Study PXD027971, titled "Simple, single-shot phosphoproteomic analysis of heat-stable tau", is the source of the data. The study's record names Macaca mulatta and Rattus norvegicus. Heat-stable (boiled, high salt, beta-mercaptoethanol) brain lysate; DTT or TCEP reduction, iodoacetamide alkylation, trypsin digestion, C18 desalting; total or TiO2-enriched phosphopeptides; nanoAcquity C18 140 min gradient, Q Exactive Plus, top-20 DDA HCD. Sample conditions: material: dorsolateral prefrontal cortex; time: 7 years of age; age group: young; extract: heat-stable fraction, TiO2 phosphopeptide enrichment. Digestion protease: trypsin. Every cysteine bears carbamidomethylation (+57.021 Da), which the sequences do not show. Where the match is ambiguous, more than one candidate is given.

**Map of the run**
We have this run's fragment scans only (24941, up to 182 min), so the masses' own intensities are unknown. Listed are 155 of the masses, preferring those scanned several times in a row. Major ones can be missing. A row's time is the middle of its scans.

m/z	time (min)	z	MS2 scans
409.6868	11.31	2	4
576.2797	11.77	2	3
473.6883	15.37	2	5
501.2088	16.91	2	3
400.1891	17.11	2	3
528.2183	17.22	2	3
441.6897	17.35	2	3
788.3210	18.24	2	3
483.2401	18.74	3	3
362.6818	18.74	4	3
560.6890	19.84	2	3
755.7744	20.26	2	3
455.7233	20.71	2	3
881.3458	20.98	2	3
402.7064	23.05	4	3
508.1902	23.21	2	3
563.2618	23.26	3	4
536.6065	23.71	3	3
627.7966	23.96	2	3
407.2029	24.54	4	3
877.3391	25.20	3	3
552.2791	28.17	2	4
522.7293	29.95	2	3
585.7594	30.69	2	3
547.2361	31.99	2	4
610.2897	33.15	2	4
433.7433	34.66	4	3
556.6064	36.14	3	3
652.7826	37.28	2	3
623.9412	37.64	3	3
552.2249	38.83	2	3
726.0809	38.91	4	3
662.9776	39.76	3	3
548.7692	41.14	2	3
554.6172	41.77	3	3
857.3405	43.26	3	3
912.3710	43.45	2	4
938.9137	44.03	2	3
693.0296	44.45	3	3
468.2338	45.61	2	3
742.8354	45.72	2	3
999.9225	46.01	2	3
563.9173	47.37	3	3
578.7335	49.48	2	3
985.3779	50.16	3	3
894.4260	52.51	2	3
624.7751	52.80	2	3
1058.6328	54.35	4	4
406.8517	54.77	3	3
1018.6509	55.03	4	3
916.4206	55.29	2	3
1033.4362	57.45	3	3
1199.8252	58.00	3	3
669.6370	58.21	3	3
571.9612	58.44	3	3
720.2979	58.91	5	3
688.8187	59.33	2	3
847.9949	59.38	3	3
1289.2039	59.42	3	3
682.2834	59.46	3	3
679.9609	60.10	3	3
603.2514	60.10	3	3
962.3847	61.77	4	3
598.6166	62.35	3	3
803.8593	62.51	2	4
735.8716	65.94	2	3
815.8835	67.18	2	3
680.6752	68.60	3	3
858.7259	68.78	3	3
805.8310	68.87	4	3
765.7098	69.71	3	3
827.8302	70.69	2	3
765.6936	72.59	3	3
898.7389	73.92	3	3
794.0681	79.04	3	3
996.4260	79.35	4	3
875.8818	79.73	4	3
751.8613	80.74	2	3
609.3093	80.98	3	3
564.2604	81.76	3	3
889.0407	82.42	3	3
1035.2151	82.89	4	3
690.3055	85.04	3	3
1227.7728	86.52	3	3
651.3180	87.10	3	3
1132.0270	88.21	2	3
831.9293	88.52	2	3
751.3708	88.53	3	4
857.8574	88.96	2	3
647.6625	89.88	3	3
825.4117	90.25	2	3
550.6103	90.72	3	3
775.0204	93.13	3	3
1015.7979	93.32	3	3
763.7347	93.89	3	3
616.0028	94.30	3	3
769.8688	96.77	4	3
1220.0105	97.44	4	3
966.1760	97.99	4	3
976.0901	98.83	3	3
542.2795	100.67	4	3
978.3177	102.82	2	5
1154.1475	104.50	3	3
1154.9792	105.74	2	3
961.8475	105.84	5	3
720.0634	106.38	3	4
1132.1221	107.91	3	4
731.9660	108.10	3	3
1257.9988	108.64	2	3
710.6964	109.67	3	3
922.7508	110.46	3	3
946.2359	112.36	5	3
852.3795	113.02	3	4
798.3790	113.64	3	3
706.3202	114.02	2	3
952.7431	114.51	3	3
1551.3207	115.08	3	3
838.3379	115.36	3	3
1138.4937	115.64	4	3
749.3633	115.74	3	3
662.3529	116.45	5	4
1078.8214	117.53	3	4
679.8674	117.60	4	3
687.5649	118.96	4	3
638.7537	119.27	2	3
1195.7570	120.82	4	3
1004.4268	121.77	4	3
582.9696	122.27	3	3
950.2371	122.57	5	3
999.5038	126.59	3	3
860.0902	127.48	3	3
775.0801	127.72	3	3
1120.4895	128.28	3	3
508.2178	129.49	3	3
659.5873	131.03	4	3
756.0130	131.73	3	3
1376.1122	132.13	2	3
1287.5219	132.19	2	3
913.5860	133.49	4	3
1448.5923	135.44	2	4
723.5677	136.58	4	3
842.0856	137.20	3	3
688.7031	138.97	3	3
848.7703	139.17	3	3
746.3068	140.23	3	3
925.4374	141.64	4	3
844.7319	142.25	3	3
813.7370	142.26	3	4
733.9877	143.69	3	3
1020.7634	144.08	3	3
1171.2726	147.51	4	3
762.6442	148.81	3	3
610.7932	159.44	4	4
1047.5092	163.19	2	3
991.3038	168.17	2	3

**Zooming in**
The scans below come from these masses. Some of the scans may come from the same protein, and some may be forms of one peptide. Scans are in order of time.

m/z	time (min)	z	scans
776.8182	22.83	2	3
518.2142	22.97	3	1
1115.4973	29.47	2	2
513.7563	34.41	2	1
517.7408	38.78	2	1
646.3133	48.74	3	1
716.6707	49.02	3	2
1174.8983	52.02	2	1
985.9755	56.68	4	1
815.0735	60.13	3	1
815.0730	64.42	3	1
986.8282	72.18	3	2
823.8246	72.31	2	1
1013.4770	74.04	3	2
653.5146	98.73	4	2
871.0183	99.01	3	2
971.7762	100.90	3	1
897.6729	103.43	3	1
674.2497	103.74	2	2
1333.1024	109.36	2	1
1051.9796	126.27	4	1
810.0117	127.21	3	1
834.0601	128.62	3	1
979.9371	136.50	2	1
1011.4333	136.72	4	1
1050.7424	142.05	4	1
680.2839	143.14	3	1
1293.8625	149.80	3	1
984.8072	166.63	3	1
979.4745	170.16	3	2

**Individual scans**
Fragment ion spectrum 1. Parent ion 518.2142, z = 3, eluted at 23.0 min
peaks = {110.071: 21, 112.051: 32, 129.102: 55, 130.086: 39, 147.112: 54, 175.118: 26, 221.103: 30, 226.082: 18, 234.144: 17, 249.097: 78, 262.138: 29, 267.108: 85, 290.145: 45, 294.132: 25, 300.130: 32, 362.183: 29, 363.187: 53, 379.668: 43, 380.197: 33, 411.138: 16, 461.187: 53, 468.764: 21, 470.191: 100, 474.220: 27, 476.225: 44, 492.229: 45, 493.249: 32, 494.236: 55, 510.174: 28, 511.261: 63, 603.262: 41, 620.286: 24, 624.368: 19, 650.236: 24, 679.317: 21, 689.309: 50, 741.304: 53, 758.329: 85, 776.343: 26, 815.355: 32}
Sequence: EHLNQGSS(ph)QETDK 0.65; EHLNQGS(ph)SQETDK 0.35
Too few site-determining ions to place the modification firmly.
From: Secretogranin-2 (SCG2, F6ZTY9)
Peak assignments, assuming the first: 110.07 is immonium H, 129.10 is y1-H2O+, 130.09 is y1-NH3+, 147.11 is y1+, 249.10 is b2-H2O+, 262.14 is y2+, 267.11 is b2+, 300.13 is int(NQG), 362.18 is b3-H2O+, 363.19 is y3+, 380.20 is b3+, 474.22 is y4-H2O+, 476.23 is b4-H2O+, 492.23 is y4+, 493.25 is int(HLNQ), 494.24 is b4+, 603.26 is y5-NH3+, 620.29 is y5+, 679.32 is b6+, 689.31 is y6-H3PO4+, 776.34 is y7-H3PO4+

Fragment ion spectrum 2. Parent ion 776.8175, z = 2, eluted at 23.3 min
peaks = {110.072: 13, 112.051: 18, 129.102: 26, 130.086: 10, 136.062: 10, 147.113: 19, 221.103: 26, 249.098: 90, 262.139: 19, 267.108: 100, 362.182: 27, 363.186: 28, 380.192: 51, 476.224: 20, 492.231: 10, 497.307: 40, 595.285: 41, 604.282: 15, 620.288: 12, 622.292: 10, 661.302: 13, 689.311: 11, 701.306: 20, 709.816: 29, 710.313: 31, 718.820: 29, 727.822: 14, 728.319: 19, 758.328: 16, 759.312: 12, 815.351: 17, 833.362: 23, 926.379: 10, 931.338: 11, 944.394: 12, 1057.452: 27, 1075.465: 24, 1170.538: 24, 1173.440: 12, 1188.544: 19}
Sequence: EHLNQGSS(ph)QETDK 0.85; EHLNQGS(ph)SQETDK 0.15
Too few site-determining ions to place the modification firmly.
From: Secretogranin-2 (SCG2, F6ZTY9)
Peak assignments, assuming the first: 110.07 is immonium H, 129.10 is y1-H2O+, 130.09 is y1-NH3+, 147.11 is y1+, 249.10 is b2-H2O+, 262.14 is y2+, 267.11 is b2+, 362.18 is b3-H2O+, 363.19 is y3+, 380.19 is b3+, 476.22 is b4-H2O+, 492.23 is y4+, 604.28 is b5-H2O+, 620.29 is y5+, 622.29 is b5+, 661.30 is b6-H2O+, 689.31 is y6-H3PO4+, 727.82 is parent-H3PO4++, 728.32 is parent-H3PO4++ isotope, 833.36 is y8-H3PO4+, 931.34 is y8+, 1075.47 is y10-H3PO4+, 1173.44 is y10+, 1188.54 is y11-H3PO4+

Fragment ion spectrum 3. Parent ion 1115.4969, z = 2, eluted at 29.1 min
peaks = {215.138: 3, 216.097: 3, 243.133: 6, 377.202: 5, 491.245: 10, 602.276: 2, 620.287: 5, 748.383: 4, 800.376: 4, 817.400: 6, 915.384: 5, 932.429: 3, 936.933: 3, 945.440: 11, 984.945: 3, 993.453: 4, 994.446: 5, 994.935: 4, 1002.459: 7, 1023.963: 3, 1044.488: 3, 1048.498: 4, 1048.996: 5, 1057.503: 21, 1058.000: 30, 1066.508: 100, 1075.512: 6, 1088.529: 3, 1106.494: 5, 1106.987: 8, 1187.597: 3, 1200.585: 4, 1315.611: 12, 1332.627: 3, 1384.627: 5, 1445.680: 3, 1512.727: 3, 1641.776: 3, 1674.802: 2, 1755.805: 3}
Sequence: IESQTQEEVRDS(ph)KENTEK 0.99
From: Secretogranin-2 (SCG2, F6ZTY9)
Peak assignments: 215.14 is a2+, 216.10 is int(SQ), 243.13 is b2+, 377.20 is y3+, 491.25 is y4+, 602.28 is y5-H2O+, 620.29 is y5+, 748.38 is y6+, 817.40 is y7-H3PO4+, 915.38 is y7+, 932.43 is y8-H3PO4+, 945.44 is y16-H3PO4++, 993.45 is b17-H3PO4++, 1044.49 is b9+, 1066.51 is parent-H3PO4++, 1088.53 is y9-H3PO4+, 1106.49 is parent-H2O++, 1106.99 is parent-NH3++, 1187.60 is y10-H3PO4+, 1200.59 is b10+, 1315.61 is b11+, 1384.63 is b12-H3PO4+, 1445.68 is y12-H3PO4+, 1512.73 is b13-H3PO4+, 1641.78 is b14-H3PO4+, 1674.80 is y14-H3PO4+, 1755.81 is b15-H3PO4+

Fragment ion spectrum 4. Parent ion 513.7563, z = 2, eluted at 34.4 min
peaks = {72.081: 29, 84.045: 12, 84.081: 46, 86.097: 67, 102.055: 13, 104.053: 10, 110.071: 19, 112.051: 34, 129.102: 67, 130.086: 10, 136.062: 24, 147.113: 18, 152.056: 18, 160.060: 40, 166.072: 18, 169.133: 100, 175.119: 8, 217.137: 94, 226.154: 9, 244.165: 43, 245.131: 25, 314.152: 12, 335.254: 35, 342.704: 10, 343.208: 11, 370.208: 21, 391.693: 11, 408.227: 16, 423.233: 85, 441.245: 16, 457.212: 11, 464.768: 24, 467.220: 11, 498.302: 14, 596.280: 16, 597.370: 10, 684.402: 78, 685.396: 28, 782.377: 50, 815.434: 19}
Sequence: LMSVKGS(ph)PK 0.99
From: Msx2-interacting protein (SPEN, F7H5D3)
Peak assignments: 72.08 is immonium V, 84.08 is immonium K-NH3, 86.10 is immonium L/I, 104.05 is immonium M, 129.10 is y1-H2O+, 130.09 is y1-NH3+, 147.11 is y1+, 217.14 is a2+, 226.15 is y2-H2O+, 244.17 is y2+, 245.13 is b2+, 314.15 is b3-H2O+, 342.70 is y7-H3PO4++, 370.21 is y4-H3PO4+, 391.69 is y7++, 408.23 is y8-H3PO4++, 457.21 is y8++, 464.77 is parent-H3PO4++, 498.30 is y5-H3PO4+, 596.28 is y5+, 597.37 is y6-H3PO4+, 684.40 is y7-H3PO4+, 782.38 is y7+, 815.43 is y8-H3PO4+

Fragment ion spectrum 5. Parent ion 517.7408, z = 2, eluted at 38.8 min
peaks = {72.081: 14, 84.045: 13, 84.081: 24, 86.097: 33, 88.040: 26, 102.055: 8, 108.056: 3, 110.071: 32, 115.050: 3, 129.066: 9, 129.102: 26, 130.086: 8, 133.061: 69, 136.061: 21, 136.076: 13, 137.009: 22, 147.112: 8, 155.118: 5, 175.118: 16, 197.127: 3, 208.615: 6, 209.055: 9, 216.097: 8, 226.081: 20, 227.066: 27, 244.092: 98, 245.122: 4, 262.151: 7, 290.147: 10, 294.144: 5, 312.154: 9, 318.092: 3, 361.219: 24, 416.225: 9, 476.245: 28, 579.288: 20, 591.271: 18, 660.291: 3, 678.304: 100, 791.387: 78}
Sequence: DQLSDDVSR 0.99
From: a variant or close relative of Secretogranin-2 (SCG2, F6ZTY9)
Peak assignments: 72.08 is immonium V, 84.05 is immonium Q-NH3, 86.10 is immonium L/I, 88.04 is a1+, 175.12 is y1+, 216.10 is a2+, 226.08 is b2-H2O+, 227.07 is b2-NH3+, 244.09 is b2+, 245.12 is y2-NH3+, 262.15 is y2+, 318.09 is int(SDD), 361.22 is y3+, 476.25 is y4+, 591.27 is y5+, 660.29 is y6-H2O+, 678.30 is y6+, 791.39 is y7+

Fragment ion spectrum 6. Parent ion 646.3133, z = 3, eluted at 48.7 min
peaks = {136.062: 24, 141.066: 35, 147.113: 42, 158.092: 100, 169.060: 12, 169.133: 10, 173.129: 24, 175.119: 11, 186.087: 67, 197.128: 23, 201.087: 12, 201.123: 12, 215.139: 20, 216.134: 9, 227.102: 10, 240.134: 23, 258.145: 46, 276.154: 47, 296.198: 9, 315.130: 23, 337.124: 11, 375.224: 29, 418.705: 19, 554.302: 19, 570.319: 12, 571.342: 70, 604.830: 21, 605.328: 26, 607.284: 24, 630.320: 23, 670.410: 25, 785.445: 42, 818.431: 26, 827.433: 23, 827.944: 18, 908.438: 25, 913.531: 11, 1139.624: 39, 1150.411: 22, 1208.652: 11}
Sequence: NAETSKS(ph)PEKDVPVVEK 0.98
From: AP-3 complex subunit delta (EGK_09867, G7NL65)
Peak assignments: 147.11 is y1+, 158.09 is a2+, 169.06 is b2-NH3+, 169.13 is int(VP-CO), 186.09 is b2+, 197.13 is int(VP), 201.09 is int(AE), 216.13 is int(SK), 227.10 is int(PE), 258.15 is y2-H2O+, 276.15 is y2+, 296.20 is int(VPV), 315.13 is b3+, 375.22 is y3+, 570.32 is y10++, 571.34 is y5+, 604.83 is y11-H3PO4++, 605.33 is y11-H3PO4++ isotope, 670.41 is y6+, 785.45 is y7+, 827.43 is y15-H3PO4++, 913.53 is y8+, 1139.62 is y10+, 1208.65 is y11-H3PO4+

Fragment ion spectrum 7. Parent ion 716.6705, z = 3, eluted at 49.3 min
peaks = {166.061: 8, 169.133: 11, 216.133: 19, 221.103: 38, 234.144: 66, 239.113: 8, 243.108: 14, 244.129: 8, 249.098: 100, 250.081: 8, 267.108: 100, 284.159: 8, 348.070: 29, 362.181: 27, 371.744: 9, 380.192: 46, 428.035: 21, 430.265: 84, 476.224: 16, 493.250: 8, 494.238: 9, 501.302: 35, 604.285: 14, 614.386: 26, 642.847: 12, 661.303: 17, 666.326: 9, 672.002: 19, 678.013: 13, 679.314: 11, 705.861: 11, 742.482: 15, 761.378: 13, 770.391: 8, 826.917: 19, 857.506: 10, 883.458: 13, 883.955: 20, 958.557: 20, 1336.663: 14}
Relative to scan 2, this peptide measures about 595.37 Da heavier. Recurring here: scan 2's b2+ and b3+. Moved by the same mass: scan 2's y1+ to 742.48 (y7+ here), y2+ to 857.51 (y8+ here), y3+ to 958.56 (y9+ here).
Sequence: EHLNQGSS(ph)QETDKLAPVSK 0.85; EHLNQGS(ph)SQETDKLAPVSK 0.15
Too few site-determining ions to place the modification firmly.
From: Secretogranin-2 (SCG2, F6ZTY9)
Peak assignments, assuming the first: 216.13 is y2-H2O+, 234.14 is y2+, 239.11 is a2+, 243.11 is int(NQ), 244.13 is int(DK), 249.10 is b2-H2O+, 267.11 is b2+, 284.16 is int(PVS), 362.18 is b3-H2O+, 371.74 is y7++, 380.19 is b3+, 430.27 is y4+, 476.22 is b4-H2O+, 493.25 is int(HLNQ), 494.24 is b4+, 501.30 is y5+, 604.29 is b5-H2O+, 614.39 is y6+, 642.85 is y12-H3PO4++, 661.30 is b6-H2O+, 679.31 is b6+, 742.48 is y7+, 857.51 is y8+, 958.56 is y9+

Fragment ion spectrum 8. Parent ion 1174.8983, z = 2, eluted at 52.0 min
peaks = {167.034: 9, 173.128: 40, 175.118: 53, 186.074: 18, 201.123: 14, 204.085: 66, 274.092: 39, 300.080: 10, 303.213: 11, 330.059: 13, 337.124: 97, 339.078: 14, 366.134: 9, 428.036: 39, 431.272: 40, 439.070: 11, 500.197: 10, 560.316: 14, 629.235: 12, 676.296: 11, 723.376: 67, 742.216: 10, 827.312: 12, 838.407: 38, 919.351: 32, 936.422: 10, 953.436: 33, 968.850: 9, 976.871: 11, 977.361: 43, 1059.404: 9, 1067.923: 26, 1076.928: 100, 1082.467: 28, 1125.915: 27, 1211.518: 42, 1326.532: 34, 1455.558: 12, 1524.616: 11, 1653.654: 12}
Sequence: no peptide assigned

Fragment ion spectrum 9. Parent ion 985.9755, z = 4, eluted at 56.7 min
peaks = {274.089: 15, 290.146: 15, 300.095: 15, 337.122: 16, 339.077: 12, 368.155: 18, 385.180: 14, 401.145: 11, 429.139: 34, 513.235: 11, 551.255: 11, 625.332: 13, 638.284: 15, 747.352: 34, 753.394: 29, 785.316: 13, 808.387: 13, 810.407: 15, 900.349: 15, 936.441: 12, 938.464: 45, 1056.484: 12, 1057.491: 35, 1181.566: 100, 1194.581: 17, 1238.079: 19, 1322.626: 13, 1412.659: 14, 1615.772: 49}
Sequence: IPQGTQQGQQQQQQPQQQQHPPQHVMQYTNTATK selected as M+1 0.70; IPQGTQQGQQQQQQ(deam)PQQQQHPPQHVMQYTNTATK 0.05; something else 0.25
The extra dalton could be deamidation or an isotope peak.
From: Transcription factor 20 (TCF20, A0A5F7ZMJ1), if the peptide is right
Peak assignments, assuming the first: 385.18 is int(QQQ), 513.24 is int(QQQQ), 625.33 is b6+, 747.35 is int(PQQQQH), 753.39 is b7+, 808.39 is y14++, 810.41 is b8+, 938.46 is b9+, 1057.49 is y9+, 1181.57 is y20++, 1194.58 is b11+, 1322.63 is b12+, 1615.77 is y14+

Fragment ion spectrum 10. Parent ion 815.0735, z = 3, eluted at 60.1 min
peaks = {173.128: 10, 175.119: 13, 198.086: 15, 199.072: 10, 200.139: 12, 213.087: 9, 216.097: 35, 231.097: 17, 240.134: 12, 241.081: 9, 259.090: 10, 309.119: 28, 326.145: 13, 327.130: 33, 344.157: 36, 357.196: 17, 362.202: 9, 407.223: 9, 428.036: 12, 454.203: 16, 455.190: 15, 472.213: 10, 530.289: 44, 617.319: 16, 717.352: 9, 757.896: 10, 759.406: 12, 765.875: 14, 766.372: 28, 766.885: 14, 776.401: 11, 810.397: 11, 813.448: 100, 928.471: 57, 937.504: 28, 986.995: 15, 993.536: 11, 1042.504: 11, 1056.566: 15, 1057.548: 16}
Sequence: QSQQPMKPVS(ph)PVKDPVSPASQK 0.90
From: TP53-binding protein 1 (TP53BP1, H9EW55)
Peak assignments: 198.09 is b2-H2O+, 199.07 is b2-NH3+, 213.09 is int(DP), 216.10 is b2+, 326.15 is b3-H2O+, 327.13 is b3-NH3+, 344.16 is b3+, 357.20 is int(PMK), 362.20 is y3+, 407.22 is y8++, 454.20 is b4-H2O+, 455.19 is b4-NH3+, 472.21 is b4+, 530.29 is y5+, 617.32 is y6+, 759.41 is y15-H3PO4++, 766.89 is b14-H3PO4++, 810.40 is b7-H2O+, 813.45 is y8+, 928.47 is y9+, 937.50 is y18-H3PO4++, 1056.57 is y10+

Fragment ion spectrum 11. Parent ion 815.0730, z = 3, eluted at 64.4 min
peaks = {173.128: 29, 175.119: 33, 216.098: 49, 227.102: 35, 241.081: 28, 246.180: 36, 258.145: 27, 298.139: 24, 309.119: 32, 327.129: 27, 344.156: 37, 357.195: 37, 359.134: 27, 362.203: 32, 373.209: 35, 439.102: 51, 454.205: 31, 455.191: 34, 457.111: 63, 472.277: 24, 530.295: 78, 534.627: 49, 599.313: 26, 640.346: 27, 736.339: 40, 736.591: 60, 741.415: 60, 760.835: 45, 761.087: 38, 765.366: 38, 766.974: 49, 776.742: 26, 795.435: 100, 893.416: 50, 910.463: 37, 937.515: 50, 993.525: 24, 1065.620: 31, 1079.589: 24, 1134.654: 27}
Same precursor as scan 10, but 4 min later. A modification may sit on another residue here, which would move the fragments between the two sites. Recurring here: that scan's b2+, b3+, y3+ and y5+.
Sequence: QSQQPMKPVSPVKDPVS(ph)PASQK 0.90
From: TP53-binding protein 1 (TP53BP1, H9EW55)
Peak assignments: 216.10 is b2+, 258.15 is y2-NH3+, 327.13 is b3-NH3+, 344.16 is b3+, 357.20 is int(PMK), 362.20 is y3+, 454.21 is b4-H2O+, 455.19 is b4-NH3+, 530.30 is y5+, 599.31 is y6-H3PO4+, 640.35 is int(PMKPVS), 795.44 is y8-H3PO4+, 893.42 is y8+, 910.46 is y9-H3PO4+, 937.52 is y18-H3PO4++

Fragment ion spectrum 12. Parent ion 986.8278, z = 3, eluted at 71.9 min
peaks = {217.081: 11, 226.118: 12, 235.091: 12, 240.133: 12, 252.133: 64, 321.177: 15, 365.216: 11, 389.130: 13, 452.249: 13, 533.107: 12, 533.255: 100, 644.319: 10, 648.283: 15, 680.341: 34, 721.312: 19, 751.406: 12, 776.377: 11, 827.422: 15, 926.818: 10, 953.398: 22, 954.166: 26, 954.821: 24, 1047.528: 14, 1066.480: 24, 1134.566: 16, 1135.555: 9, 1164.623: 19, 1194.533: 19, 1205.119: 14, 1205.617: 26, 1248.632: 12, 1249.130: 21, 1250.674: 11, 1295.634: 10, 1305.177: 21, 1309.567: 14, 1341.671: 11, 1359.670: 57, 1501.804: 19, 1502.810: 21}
Sequence: T(ph)PALSPQRPLTTQQPQSGTLKDPDSSK 0.90
From: Synapsin-2 (SYN2, F6TA37)
Peak assignments: 226.12 is int(PQ), 252.13 is b3-H3PO4+, 321.18 is y3+, 365.22 is b4-H3PO4+, 452.25 is b5-H3PO4+, 533.26 is y5+, 648.28 is y6+, 680.34 is y13++, 751.41 is b14-H3PO4++, 776.38 is y7+, 954.17 is parent-H3PO4+++, 1047.53 is y10+, 1134.57 is y11+, 1164.62 is b22-H3PO4++, 1205.12 is y22++, 1205.62 is y22++ isotope, 1248.63 is y23++, 1249.13 is y23++ isotope, 1305.18 is y24++, 1341.67 is y13-H2O+, 1359.67 is y13+, 1501.80 is b14-H3PO4+, 1502.81 is b14-H3PO4+ isotope

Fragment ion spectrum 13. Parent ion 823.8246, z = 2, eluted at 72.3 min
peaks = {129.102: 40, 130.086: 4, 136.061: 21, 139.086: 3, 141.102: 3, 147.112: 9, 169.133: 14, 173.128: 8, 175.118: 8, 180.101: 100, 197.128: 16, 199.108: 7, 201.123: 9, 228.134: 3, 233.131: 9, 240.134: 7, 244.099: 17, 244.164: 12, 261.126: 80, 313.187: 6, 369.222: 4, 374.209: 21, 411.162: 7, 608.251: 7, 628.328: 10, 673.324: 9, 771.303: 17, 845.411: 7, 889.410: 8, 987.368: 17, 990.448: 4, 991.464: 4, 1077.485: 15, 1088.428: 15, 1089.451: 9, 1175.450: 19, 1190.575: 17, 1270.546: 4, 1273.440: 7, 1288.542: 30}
Sequence: LM(ox)LSTSEYS(ph)QS(ph)PK 0.90; LM(ox)LSTSEY(ph)SQS(ph)PK 0.05
Too few site-determining ions to place the modification firmly.
From: TP53-binding protein 1 (TP53BP1, H9EW55)
Peak assignments, assuming the first: 129.10 is y1-H2O+, 130.09 is y1-NH3+, 147.11 is y1+, 173.13 is int(LS-CO), 197.13 is b2-CH4SO+, 201.12 is int(LS), 233.13 is a2+, 244.16 is y2+, 261.13 is b2+, 313.19 is y3-H3PO4+, 374.21 is b3+, 411.16 is y3+, 771.30 is y6-H3PO4+, 1088.43 is y9-H3PO4+, 1175.45 is y10-H3PO4+, 1273.44 is y10+, 1288.54 is y11-H3PO4+

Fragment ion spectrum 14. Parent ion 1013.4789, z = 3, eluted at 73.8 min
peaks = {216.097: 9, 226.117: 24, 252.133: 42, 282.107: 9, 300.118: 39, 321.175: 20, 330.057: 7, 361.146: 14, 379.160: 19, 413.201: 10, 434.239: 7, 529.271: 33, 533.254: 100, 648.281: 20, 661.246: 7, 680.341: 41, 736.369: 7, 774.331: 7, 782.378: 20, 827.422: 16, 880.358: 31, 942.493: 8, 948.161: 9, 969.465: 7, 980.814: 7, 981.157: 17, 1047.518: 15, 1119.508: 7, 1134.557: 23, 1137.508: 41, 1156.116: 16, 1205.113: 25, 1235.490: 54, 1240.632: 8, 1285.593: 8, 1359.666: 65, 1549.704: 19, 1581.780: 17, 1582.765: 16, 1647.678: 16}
Relative to scan 12, this peptide measures about 79.95 Da heavier. The peaks in common include scan 12's y3+, y5+, y6+, y10+, y11+, y13+, y13++ and y22++.
Sequence: T(ph)PALS(ph)PQRPLTTQQPQSGTLKDPDSSK 0.90
From: Synapsin-2 (SYN2, F6TA37)
Peak assignments: 216.10 is int(QS), 226.12 is int(PQ), 252.13 is b3-H3PO4+, 282.11 is int(PDS-H2O), 300.12 is int(PDS), 321.18 is y3+, 533.25 is y5+, 648.28 is y6+, 680.34 is y13++, 980.81 is parent-H3PO4+++, 981.16 is parent-H3PO4+++ isotope, 1047.52 is y10+, 1134.56 is y11+, 1205.11 is y22++, 1359.67 is y13+, 1581.78 is b14-H3PO4+

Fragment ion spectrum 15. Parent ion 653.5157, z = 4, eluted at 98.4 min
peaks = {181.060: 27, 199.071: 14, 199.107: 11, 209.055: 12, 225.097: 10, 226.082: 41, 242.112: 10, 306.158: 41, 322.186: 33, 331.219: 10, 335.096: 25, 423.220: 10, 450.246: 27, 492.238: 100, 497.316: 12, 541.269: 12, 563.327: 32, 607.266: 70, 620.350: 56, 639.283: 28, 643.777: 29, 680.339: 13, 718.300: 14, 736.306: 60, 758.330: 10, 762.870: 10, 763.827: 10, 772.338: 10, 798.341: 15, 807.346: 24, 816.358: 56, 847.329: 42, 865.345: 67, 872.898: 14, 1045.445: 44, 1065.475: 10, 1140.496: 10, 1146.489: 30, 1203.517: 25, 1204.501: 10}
Sequence: ENGDESHLPERDS(ph)LSEEDWMR 0.65; ENGDESHLPERDSLS(ph)EEDWMR 0.25
Too few site-determining ions to place the modification firmly.
From: Secretogranin-2 (SCG2, F6ZTY9)
Peak assignments, assuming the first: 225.10 is int(SH), 226.08 is b2-H2O+, 306.16 is y2+, 492.24 is y3+, 607.27 is y4+, 718.30 is y5-H2O+, 736.31 is y5+, 816.36 is y13-H3PO4++, 847.33 is y6-H2O+, 865.35 is y6+, 872.90 is y14-H3PO4++, 1065.48 is y8+

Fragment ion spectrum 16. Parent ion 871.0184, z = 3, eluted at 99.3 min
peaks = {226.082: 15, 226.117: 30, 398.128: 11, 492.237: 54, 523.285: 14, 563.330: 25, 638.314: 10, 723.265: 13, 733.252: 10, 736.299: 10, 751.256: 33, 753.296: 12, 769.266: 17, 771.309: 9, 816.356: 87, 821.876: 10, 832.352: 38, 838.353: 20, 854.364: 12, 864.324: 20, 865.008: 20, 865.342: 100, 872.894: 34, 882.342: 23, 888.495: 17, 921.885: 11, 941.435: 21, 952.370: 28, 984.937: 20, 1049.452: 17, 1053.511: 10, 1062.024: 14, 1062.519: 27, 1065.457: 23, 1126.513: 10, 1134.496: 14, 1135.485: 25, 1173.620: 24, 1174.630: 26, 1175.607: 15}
Sequence: ENGDESHLPERDS(ph)LSEEDWMR 0.99
From: Secretogranin-2 (SCG2, F6ZTY9)
Peak assignments: 226.08 is b2-H2O+, 398.13 is b4-H2O+, 492.24 is y3+, 736.30 is y5+, 751.26 is b7-H2O+, 769.27 is b7+, 816.36 is y13-H3PO4++, 838.35 is parent-H3PO4+++, 865.01 is parent-H2O+++, 865.34 is y6+, 872.89 is y14-H3PO4++, 882.34 is b8+, 921.89 is y14++, 952.37 is y7+, 984.94 is y16-H3PO4++, 1049.45 is y17-H3PO4++, 1065.46 is y8+, 1135.49 is y19-H3PO4++

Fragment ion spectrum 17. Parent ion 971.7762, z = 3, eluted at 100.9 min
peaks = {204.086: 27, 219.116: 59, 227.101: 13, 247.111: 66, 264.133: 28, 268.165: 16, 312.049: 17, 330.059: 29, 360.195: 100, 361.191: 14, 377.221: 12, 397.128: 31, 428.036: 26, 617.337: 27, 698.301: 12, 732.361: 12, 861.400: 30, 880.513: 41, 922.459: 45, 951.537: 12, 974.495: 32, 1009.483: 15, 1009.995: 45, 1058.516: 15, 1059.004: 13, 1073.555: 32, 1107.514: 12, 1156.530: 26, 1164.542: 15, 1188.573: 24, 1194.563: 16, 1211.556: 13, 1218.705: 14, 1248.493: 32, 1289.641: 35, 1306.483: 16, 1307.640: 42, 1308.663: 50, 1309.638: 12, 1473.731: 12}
Sequence: M(ox)VIQGPSS(ph)PQGEAM(ox)VTDVLEDQKEGR 0.65; M(ox)VIQGPS(ph)SPQGEAM(ox)VTDVLEDQKEGR 0.20
Too few site-determining ions to place the modification firmly.
From: TP53-binding protein 1 (TP53BP1, H9EW55)
Peak assignments, assuming the first: 219.12 is a2+, 247.11 is b2+, 360.20 is b3+, 617.34 is y5+, 732.36 is y6+, 861.40 is y7+, 974.50 is y8+, 1009.48 is y18++, 1073.56 is y9+, 1164.54 is y22-H3PO4++, 1188.57 is y10+, 1289.64 is y11+

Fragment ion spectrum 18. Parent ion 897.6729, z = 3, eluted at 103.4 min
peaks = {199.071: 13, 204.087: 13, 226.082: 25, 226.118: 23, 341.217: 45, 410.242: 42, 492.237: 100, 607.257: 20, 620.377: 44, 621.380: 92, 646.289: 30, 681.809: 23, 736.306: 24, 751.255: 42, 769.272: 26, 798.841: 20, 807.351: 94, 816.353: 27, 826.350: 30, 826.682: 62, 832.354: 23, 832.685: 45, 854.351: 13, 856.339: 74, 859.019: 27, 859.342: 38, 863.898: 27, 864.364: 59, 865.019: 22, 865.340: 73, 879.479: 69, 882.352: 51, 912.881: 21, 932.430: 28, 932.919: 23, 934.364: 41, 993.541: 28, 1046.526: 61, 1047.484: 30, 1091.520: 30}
Relative to scan 16, this peptide measures about 79.96 Da heavier. Recurring here: that scan's b7+, b8+, y3+, y5+ and y6+.
Sequence: ENGDESHLPERDS(ph)LS(ph)EEDWMR 0.90
From: Secretogranin-2 (SCG2, F6ZTY9)
Peak assignments: 226.08 is b2-H2O+, 492.24 is y3+, 607.26 is y4+, 736.31 is y5+, 751.26 is b7-H2O+, 769.27 is b7+, 856.34 is y13-H3PO4++, 865.02 is parent-H3PO4+++, 865.34 is y6+, 882.35 is b8+, 912.88 is y14-H3PO4++, 934.36 is y7-H3PO4+

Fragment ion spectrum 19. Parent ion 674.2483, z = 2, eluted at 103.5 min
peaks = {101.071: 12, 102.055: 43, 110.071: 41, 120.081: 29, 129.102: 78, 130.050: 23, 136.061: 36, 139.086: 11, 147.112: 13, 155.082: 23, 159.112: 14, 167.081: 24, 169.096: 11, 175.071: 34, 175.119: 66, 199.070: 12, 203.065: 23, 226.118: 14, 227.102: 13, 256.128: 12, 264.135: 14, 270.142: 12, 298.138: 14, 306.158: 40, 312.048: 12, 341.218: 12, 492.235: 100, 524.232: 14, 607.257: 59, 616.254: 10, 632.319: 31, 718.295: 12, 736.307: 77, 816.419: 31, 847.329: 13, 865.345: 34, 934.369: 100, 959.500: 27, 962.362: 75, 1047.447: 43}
Relative to scan 16, this peptide measures about 1263.55 Da lighter. The peaks in common include scan 16's y3+, y5+ and y6+.
Sequence: DSLS(ph)EEDWMR 0.99
From: Secretogranin-2 (SCG2, F6ZTY9)
Peak assignments: 102.06 is immonium E, 175.07 is a2+, 175.12 is y1+, 203.07 is b2+, 298.14 is b3-H2O+, 306.16 is y2+, 492.24 is y3+, 524.23 is y8-H3PO4++, 607.26 is y4+, 718.30 is y5-H2O+, 736.31 is y5+, 847.33 is y6-H2O+, 865.35 is y6+, 934.37 is y7-H3PO4+, 1047.45 is y8-H3PO4+

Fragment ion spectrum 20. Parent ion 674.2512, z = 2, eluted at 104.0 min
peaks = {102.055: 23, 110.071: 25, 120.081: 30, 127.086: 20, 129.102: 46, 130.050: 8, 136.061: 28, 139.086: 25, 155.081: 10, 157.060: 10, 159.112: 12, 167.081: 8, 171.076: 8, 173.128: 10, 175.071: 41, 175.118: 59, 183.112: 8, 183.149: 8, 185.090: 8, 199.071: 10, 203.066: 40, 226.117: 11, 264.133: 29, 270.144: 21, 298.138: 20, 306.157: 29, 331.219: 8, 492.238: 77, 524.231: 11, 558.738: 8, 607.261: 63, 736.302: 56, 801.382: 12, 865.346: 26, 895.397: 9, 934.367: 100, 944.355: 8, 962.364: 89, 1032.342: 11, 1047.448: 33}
Same precursor as scan 19. Shared peaks include scan 19's b2+, y1+, y2+, y3+, y4+, y5+ and y6+.
Sequence: DSLS(ph)EEDWMR 0.99
From: Secretogranin-2 (SCG2, F6ZTY9)
Peak assignments: 102.06 is immonium E, 175.07 is a2+, 175.12 is y1+, 203.07 is b2+, 298.14 is b3-H2O+, 306.16 is y2+, 492.24 is y3+, 524.23 is y8-H3PO4++, 607.26 is y4+, 736.30 is y5+, 865.35 is y6+, 934.37 is y7-H3PO4+, 944.36 is b8-H3PO4+, 1032.34 is y7+, 1047.45 is y8-H3PO4+

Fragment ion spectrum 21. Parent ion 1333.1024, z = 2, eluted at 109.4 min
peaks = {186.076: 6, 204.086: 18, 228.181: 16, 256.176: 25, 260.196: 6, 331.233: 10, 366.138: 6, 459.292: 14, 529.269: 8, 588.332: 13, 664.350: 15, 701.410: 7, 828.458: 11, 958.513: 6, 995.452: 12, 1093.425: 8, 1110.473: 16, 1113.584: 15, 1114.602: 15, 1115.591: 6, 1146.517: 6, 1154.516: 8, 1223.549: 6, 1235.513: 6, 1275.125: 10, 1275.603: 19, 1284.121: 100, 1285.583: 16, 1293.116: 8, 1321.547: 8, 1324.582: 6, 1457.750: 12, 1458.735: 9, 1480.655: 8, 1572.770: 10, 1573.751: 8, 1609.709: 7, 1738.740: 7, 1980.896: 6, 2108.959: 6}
Sequence: RVPGQGS(ph)SEDDLQEEEQIEQAIK 0.75; RVPGQGSS(ph)EDDLQEEEQIEQAIK 0.20
Too few site-determining ions to place the modification firmly.
From: Secretogranin-2 (SCG2, F6ZTY9)
Peak assignments, assuming the first: 228.18 is a2+, 256.18 is b2+, 260.20 is y2+, 331.23 is y3+, 459.29 is y4+, 588.33 is y5+, 664.35 is b7-H3PO4+, 701.41 is y6+, 958.51 is y8+, 995.45 is b10-H3PO4+, 1093.43 is b10+, 1110.47 is b11-H3PO4+, 1154.52 is b21-H3PO4++, 1223.55 is b12-H3PO4+, 1284.12 is parent-H3PO4++, 1321.55 is b12+, 1324.58 is parent-NH3++, 1457.75 is y12+, 1480.66 is b14-H3PO4+, 1572.77 is y13+, 1609.71 is b15-H3PO4+, 1738.74 is b16-H3PO4+

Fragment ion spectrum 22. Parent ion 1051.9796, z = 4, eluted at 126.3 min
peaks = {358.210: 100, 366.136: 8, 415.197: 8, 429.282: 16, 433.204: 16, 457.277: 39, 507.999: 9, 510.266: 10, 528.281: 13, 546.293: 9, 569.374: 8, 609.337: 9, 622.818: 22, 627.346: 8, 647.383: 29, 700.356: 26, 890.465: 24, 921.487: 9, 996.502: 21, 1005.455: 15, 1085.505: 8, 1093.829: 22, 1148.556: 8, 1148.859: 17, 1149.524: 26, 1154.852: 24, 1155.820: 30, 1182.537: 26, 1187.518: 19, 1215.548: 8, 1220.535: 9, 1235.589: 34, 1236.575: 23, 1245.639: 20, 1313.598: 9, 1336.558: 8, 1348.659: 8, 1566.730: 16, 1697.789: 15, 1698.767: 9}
Sequence: STPFIVPSS(ph)PTEQEGRQDKPMDMSMLSEEGGEPFQKK 0.60; STPFIVPS(ph)SPTEQEGRQDKPMDMSMLSEEGGEPFQKK 0.15; STPFIVPSSPT(ph)EQEGRQDKPMDMSMLSEEGGEPFQKK 0.05; something else 0.20
Too few site-determining ions to place the modification firmly.
From: TP53-binding protein 1 (TP53BP1, H9EW55)
Peak assignments, assuming the first: 358.21 is int(PFI), 415.20 is b4-H2O+, 433.20 is b4+, 457.28 is int(PFIV), 510.27 is y9++, 528.28 is b5-H2O+, 546.29 is b5+, 627.35 is b6-H2O+, 647.38 is y5+, 890.47 is y8+, 1148.56 is y10+, 1187.52 is y31+++, 1220.54 is y32+++, 1235.59 is y11+, 1348.66 is y12+, 1566.73 is y14+, 1697.79 is y15+

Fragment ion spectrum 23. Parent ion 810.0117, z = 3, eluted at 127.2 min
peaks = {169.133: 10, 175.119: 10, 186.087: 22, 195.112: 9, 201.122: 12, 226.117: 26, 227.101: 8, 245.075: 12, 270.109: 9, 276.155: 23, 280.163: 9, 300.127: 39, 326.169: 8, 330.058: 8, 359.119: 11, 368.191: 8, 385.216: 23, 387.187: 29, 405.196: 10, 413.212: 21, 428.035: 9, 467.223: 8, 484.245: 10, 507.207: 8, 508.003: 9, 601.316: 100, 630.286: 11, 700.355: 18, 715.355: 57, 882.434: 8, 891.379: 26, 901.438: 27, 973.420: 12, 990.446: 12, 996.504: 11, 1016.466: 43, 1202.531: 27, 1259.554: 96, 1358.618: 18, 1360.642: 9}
Sequence: ANNIAY(ph)EDVVGGEDWNPVEEK 0.90
From: Secretogranin-2 (SCG2, F6ZTY9)
Peak assignments: 186.09 is b2+, 245.08 is int(ED), 276.16 is y2+, 300.13 is b3+, 326.17 is int(PVE), 359.12 is int(GGED), 385.22 is a4+, 387.19 is y3-H2O+, 405.20 is y3+, 413.21 is b4+, 467.22 is b5-NH3+, 484.25 is b5+, 601.32 is y5+, 630.29 is y11++, 715.36 is y6+, 901.44 is y7+, 1016.47 is y8+, 1202.53 is y10+, 1259.55 is y11+, 1358.62 is y12+

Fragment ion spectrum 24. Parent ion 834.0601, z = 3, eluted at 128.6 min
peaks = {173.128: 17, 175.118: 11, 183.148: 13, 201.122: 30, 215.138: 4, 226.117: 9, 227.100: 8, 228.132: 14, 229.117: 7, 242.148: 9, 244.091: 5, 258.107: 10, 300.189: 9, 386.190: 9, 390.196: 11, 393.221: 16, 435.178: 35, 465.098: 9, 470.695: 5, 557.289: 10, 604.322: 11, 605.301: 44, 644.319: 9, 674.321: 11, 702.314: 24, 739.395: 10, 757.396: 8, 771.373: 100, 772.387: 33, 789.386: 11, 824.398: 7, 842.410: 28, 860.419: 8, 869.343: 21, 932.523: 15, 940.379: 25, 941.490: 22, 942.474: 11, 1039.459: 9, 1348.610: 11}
Sequence: SLVQESLSTNSSDLVAPS(ph)PDAFR 0.99
From: TP53-binding protein 1 (TP53BP1, H9EW55)
Peak assignments: 173.13 is a2+, 175.12 is y1+, 201.12 is b2+, 228.13 is int(VQ), 229.12 is int(DL), 258.11 is int(QE), 300.19 is b3+, 386.19 is y7-H3PO4++, 393.22 is y3+, 435.18 is y7++, 470.70 is y8++, 557.29 is b5+, 605.30 is y5+, 644.32 is b6+, 674.32 is y6-H3PO4+, 739.40 is b7-H2O+, 757.40 is b7+, 771.37 is y7-H3PO4+, 842.41 is y8-H3PO4+, 869.34 is y7+, 940.38 is y8+, 1039.46 is y9+, 1348.61 is b13+

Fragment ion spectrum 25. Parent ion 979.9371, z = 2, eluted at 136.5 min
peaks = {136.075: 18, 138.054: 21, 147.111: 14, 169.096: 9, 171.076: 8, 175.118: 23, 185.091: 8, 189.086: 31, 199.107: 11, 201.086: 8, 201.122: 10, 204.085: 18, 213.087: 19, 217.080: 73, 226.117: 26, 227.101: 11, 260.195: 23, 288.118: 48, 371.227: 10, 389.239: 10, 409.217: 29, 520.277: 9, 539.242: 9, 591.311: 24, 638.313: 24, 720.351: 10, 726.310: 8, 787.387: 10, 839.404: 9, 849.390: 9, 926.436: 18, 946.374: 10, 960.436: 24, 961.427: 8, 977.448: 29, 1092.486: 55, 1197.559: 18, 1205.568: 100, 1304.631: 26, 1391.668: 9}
Sequence: SEALS(ph)SVLDQEEAMEIK 0.95
From: TP53-binding protein 1 (TP53BP1, H9EW55)
Peak assignments: 147.11 is y1+, 189.09 is a2+, 201.09 is int(EA), 217.08 is b2+, 260.20 is y2+, 288.12 is b3+, 371.23 is y3-H2O+, 389.24 is y3+, 520.28 is y4+, 591.31 is y5+, 720.35 is y6+, 787.39 is y14-H3PO4++, 849.39 is y7+, 960.44 is y8-NH3+, 977.45 is y8+, 1092.49 is y9+, 1205.57 is y10+, 1304.63 is y11+, 1391.67 is y12+

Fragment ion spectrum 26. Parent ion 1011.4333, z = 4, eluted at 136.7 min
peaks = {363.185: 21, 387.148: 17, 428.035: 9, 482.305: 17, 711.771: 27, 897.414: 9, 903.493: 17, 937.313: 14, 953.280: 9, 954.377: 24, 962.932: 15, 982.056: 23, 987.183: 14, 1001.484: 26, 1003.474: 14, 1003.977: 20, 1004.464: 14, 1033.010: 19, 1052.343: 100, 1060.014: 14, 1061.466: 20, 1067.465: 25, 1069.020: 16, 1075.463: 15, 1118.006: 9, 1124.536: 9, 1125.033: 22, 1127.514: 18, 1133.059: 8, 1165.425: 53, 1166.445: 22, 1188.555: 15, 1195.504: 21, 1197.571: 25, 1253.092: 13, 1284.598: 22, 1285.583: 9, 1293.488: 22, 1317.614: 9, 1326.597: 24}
Sequence: VPGQGS(ph)SEDDLQEEEQIEQAIKEHLNQGSS(ph)QETDK 0.25; VPGQGSS(ph)EDDLQEEEQIEQAIKEHLNQGSS(ph)QETDK 0.20; VPGQGS(ph)SEDDLQEEEQIEQAIKEHLNQGS(ph)SQETDK 0.20; VPGQGSS(ph)EDDLQEEEQIEQAIKEHLNQGS(ph)SQETDK 0.20; something else 0.15
Too few site-determining ions to place the modification firmly.
From: Secretogranin-2 (SCG2, F6ZTY9)
Peak assignments, assuming the first: 363.19 is y3+, 387.15 is int(QEE), 897.41 is y15++, 937.31 is b9+, 954.38 is b10-H3PO4+, 1052.34 is b10+, 1061.47 is y18++, 1067.47 is b11-H3PO4+, 1069.02 is y19-H3PO4++, 1075.46 is y10-H3PO4+, 1118.01 is y19++, 1133.06 is y20-H3PO4++, 1165.43 is b11+, 1188.56 is y11-H3PO4+, 1195.50 is b12-H3PO4+, 1197.57 is y21-H3PO4++, 1293.49 is b12+, 1326.60 is y23-H3PO4++

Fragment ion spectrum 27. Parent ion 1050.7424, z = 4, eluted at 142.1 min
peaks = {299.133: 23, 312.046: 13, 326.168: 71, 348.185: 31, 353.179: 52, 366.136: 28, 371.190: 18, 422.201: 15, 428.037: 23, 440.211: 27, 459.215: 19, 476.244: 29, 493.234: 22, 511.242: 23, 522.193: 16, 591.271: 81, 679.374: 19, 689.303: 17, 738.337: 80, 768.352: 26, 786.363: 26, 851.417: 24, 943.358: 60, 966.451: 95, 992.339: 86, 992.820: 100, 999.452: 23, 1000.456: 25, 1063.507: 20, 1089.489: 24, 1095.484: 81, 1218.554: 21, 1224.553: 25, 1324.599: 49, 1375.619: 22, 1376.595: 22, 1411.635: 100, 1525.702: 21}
Sequence: EQLSAQELTECGLQIQKS(ph)PEPEVLSTQEDLFDQSNK selected as M+1 0.80; EQLSAQELT(ph)ECGLQIQKSPEPEVLSTQEDLFDQSNK selected as M+1 0.10
Too few site-determining ions to place the modification firmly.
From: TP53-binding protein 1 (TP53BP1, H9EW55)
Peak assignments, assuming the first: 326.17 is int(PEV), 348.19 is y3+, 353.18 is b3-H2O+, 371.19 is b3+, 440.21 is b4-H2O+, 459.22 is y4-NH3+, 476.24 is y4+, 511.24 is b5-H2O+, 522.19 is int(KS(ph)PE), 591.27 is y5+, 738.34 is y6+, 768.35 is b7-H2O+, 786.36 is b7+, 851.42 is y7+, 966.45 is y8+, 1095.48 is y9+, 1324.60 is y11+, 1411.64 is y12+

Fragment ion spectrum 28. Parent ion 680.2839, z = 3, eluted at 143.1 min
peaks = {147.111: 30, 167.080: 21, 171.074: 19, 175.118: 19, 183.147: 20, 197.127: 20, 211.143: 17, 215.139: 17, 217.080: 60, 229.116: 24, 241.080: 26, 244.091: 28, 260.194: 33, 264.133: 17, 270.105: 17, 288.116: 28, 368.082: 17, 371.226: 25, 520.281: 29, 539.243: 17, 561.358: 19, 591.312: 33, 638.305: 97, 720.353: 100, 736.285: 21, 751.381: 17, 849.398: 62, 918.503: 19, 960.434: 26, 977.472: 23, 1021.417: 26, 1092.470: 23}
Relative to scan 25, this peptide measures about 79.97 Da heavier. Recurring here: scan 25's b3+, y1+, y2+, y4+, y5+, y6+, y7+ and y9+.
Sequence: SEALS(ph)S(ph)VLDQEEAMEIK 0.90
From: TP53-binding protein 1 (TP53BP1, H9EW55)
Peak assignments: 147.11 is y1+, 217.08 is b2+, 229.12 is int(LD), 244.09 is int(DQ), 260.19 is y2+, 270.11 is b3-H2O+, 288.12 is b3+, 371.23 is y3-H2O+, 520.28 is y4+, 591.31 is y5+, 720.35 is y6+, 736.29 is b7-H3PO4+, 849.40 is y7+, 960.43 is y8-NH3+, 1092.47 is y9+

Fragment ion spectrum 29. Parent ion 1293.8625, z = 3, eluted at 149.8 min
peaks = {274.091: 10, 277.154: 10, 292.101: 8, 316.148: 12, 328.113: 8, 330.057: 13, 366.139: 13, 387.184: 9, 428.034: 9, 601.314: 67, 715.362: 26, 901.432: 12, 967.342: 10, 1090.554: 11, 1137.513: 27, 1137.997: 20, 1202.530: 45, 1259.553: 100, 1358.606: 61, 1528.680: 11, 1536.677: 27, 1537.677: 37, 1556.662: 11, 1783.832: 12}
Sequence: LYTDDEDDIY(ph)KANNIAY(ph)EDVVGGEDWNPVEEK selected as M+1 0.30; LYT(ph)DDEDDIYKANNIAY(ph)EDVVGGEDWNPVEEK selected as M+1 0.15; LYTDDEDDIY(ph)KAN(deam)NIAY(ph)EDVVGGEDWNPVEEK 0.15; LYT(ph)DDEDDIY(ph)KANNIAYEDVVGGEDWNPVEEK selected as M+1 0.15; something else 0.25
From: Secretogranin-2 (SCG2, F6ZTY9), if the peptide is right
Peak assignments, assuming the first: 277.15 is b2+, 387.18 is y3-H2O+, 601.31 is y5+, 715.36 is y6+, 901.43 is y7+, 967.34 is b8+, 1202.53 is y10+, 1259.55 is y11+, 1358.61 is y12+

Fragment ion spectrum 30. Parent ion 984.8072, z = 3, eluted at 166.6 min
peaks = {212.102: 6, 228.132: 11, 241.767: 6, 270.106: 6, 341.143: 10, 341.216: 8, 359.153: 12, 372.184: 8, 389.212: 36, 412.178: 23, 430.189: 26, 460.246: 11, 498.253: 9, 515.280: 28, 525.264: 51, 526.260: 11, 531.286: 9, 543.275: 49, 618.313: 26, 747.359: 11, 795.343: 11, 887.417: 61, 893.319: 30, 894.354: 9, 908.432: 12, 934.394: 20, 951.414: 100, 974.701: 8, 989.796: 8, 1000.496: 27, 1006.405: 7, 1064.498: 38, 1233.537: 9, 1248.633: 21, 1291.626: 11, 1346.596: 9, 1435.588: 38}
Sequence: AGTEALPDGLS(ph)VEDILNLLGM(ox)ESAANQK 0.90
From: Secretogranin-2 (SCG2, F6ZTY9)
Peak assignments: 212.10 is b3-H2O+, 228.13 is int(LN), 270.11 is int(PDG), 341.14 is b4-H2O+, 341.22 is int(ILN), 359.15 is b4+, 372.18 is y3-NH3+, 389.21 is y3+, 412.18 is b5-H2O+, 430.19 is b5+, 460.25 is y4+, 515.28 is a6+, 525.26 is b6-H2O+, 531.29 is y5+, 543.28 is b6+, 618.31 is y6+, 747.36 is y7+, 887.42 is y9-CH4SO+, 908.43 is y25+++, 934.39 is y9-NH3+, 951.41 is y9+, 1000.50 is y10-CH4SO+, 1064.50 is y10+, 1248.63 is y24-H3PO4++, 1291.63 is y12+, 1435.59 is b14+

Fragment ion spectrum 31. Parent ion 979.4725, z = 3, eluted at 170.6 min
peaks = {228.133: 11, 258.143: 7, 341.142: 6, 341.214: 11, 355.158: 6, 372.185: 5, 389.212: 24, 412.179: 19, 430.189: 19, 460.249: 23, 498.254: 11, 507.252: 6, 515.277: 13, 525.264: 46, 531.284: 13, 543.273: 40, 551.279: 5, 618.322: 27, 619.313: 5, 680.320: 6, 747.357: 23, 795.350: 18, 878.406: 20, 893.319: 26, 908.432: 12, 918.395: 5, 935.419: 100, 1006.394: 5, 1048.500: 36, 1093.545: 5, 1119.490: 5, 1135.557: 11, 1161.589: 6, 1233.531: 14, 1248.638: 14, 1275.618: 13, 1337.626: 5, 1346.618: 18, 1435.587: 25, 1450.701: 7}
Compared with scan 30, the neutral mass is about 16.00 Da lighter. Shared peaks include scan 30's b5+, b6+, b14+, y3+, y4+, y5+, y6+ and y7+. Shifted by that mass: that scan's y9+ to 935.42, y10+ to 1048.50, y12+ to 1275.62.
Sequence: AGTEALPDGLS(ph)VEDILNLLGMESAANQK 0.99
From: Secretogranin-2 (SCG2, F6ZTY9)
Peak assignments: 228.13 is int(LN), 258.14 is y2-NH3+, 341.14 is b4-H2O+, 341.21 is int(ILN), 372.19 is y3-NH3+, 389.21 is y3+, 412.18 is b5-H2O+, 430.19 is b5+, 460.25 is y4+, 515.28 is a6+, 525.26 is b6-H2O+, 531.28 is y5+, 543.27 is b6+, 618.32 is y6+, 747.36 is y7+, 878.41 is y8+, 918.40 is y9-NH3+, 935.42 is y9+, 1048.50 is y10+, 1093.55 is b12-H3PO4+, 1161.59 is y11+, 1275.62 is y12+, 1435.59 is b14+, 1450.70 is b15-H3PO4+

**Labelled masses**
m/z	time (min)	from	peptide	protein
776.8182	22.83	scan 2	EHLNQGSS(ph)QETDK (site uncertain)	SCG2
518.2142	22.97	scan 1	EHLNQGSS(ph)QETDK (site uncertain)	SCG2
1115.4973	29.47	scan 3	IESQTQEEVRDS(ph)KENTEK	SCG2
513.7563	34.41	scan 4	LMSVKGS(ph)PK	SPEN
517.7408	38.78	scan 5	DQLSDDVSR	a variant or close relative of SCG2
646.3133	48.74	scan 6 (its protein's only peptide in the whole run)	NAETSKS(ph)PEKDVPVVEK	AP-3 complex subunit delta (G7NL65) (rests on one peptide)
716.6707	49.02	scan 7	EHLNQGSS(ph)QETDKLAPVSK (site uncertain)	SCG2
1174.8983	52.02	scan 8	unknown	-
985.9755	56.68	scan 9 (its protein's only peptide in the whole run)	IPQGTQQGQQQQQQPQQQQHPPQHVMQYTNTATK selected as M+1 (uncertain)	TCF20, if the peptide is right (rests on one peptide)
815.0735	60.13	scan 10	QSQQPMKPVS(ph)PVKDPVSPASQK	TP53BP1
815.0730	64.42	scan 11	QSQQPMKPVSPVKDPVS(ph)PASQK	TP53BP1
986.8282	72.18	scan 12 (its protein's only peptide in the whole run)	T(ph)PALSPQRPLTTQQPQSGTLKDPDSSK	SYN2 (rests on one peptide)
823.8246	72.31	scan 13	LM(ox)LSTSEYS(ph)QS(ph)PK (site uncertain)	TP53BP1
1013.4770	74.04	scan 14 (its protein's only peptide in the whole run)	T(ph)PALS(ph)PQRPLTTQQPQSGTLKDPDSSK	SYN2 (rests on one peptide)
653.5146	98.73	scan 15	ENGDESHLPERDS(ph)LSEEDWMR (site uncertain)	SCG2
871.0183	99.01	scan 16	ENGDESHLPERDS(ph)LSEEDWMR	SCG2
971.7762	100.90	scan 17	M(ox)VIQGPSS(ph)PQGEAM(ox)VTDVLEDQKEGR (site uncertain)	TP53BP1
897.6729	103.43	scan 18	ENGDESHLPERDS(ph)LS(ph)EEDWMR	SCG2
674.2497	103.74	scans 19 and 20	DSLS(ph)EEDWMR	SCG2
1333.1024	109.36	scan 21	RVPGQGS(ph)SEDDLQEEEQIEQAIK (site uncertain)	SCG2
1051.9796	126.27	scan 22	STPFIVPSS(ph)PTEQEGRQDKPMDMSMLSEEGGEPFQKK (site uncertain)	TP53BP1
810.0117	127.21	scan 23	ANNIAY(ph)EDVVGGEDWNPVEEK	SCG2
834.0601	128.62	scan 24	SLVQESLSTNSSDLVAPS(ph)PDAFR	TP53BP1
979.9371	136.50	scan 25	SEALS(ph)SVLDQEEAMEIK	TP53BP1
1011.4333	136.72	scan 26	VPGQGS(ph)SEDDLQEEEQIEQAIKEHLNQGSS(ph)QETDK (site uncertain)	SCG2
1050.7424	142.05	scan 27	EQLSAQELTECGLQIQKS(ph)PEPEVLSTQEDLFDQSNK selected as M+1 (site uncertain)	TP53BP1
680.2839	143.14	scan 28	SEALS(ph)S(ph)VLDQEEAMEIK	TP53BP1
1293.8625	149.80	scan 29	LYTDDEDDIY(ph)KANNIAY(ph)EDVVGGEDWNPVEEK selected as M+1 (only a guess)	SCG2, if the peptide is right
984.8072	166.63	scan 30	AGTEALPDGLS(ph)VEDILNLLGM(ox)ESAANQK	SCG2
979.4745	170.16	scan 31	AGTEALPDGLS(ph)VEDILNLLGMESAANQK	SCG2

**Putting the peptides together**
- Scans 1, 2, 3, 5, 7, 15, 16, 18, 19, 20, 21, 23, 26, 30 and 31: 10 peptides of Secretogranin-2 (SCG2, F6ZTY9) or of its close relatives. Scan 29 may belong here too.
- Scans 10, 11, 13, 17, 22, 24, 25, 27 and 28: 7 peptides of TP53-binding protein 1 (TP53BP1, H9EW55). These scans cover residues 282-317, 354-413, 520-532, 640-656 and 1090-1137 of its 1977 residues.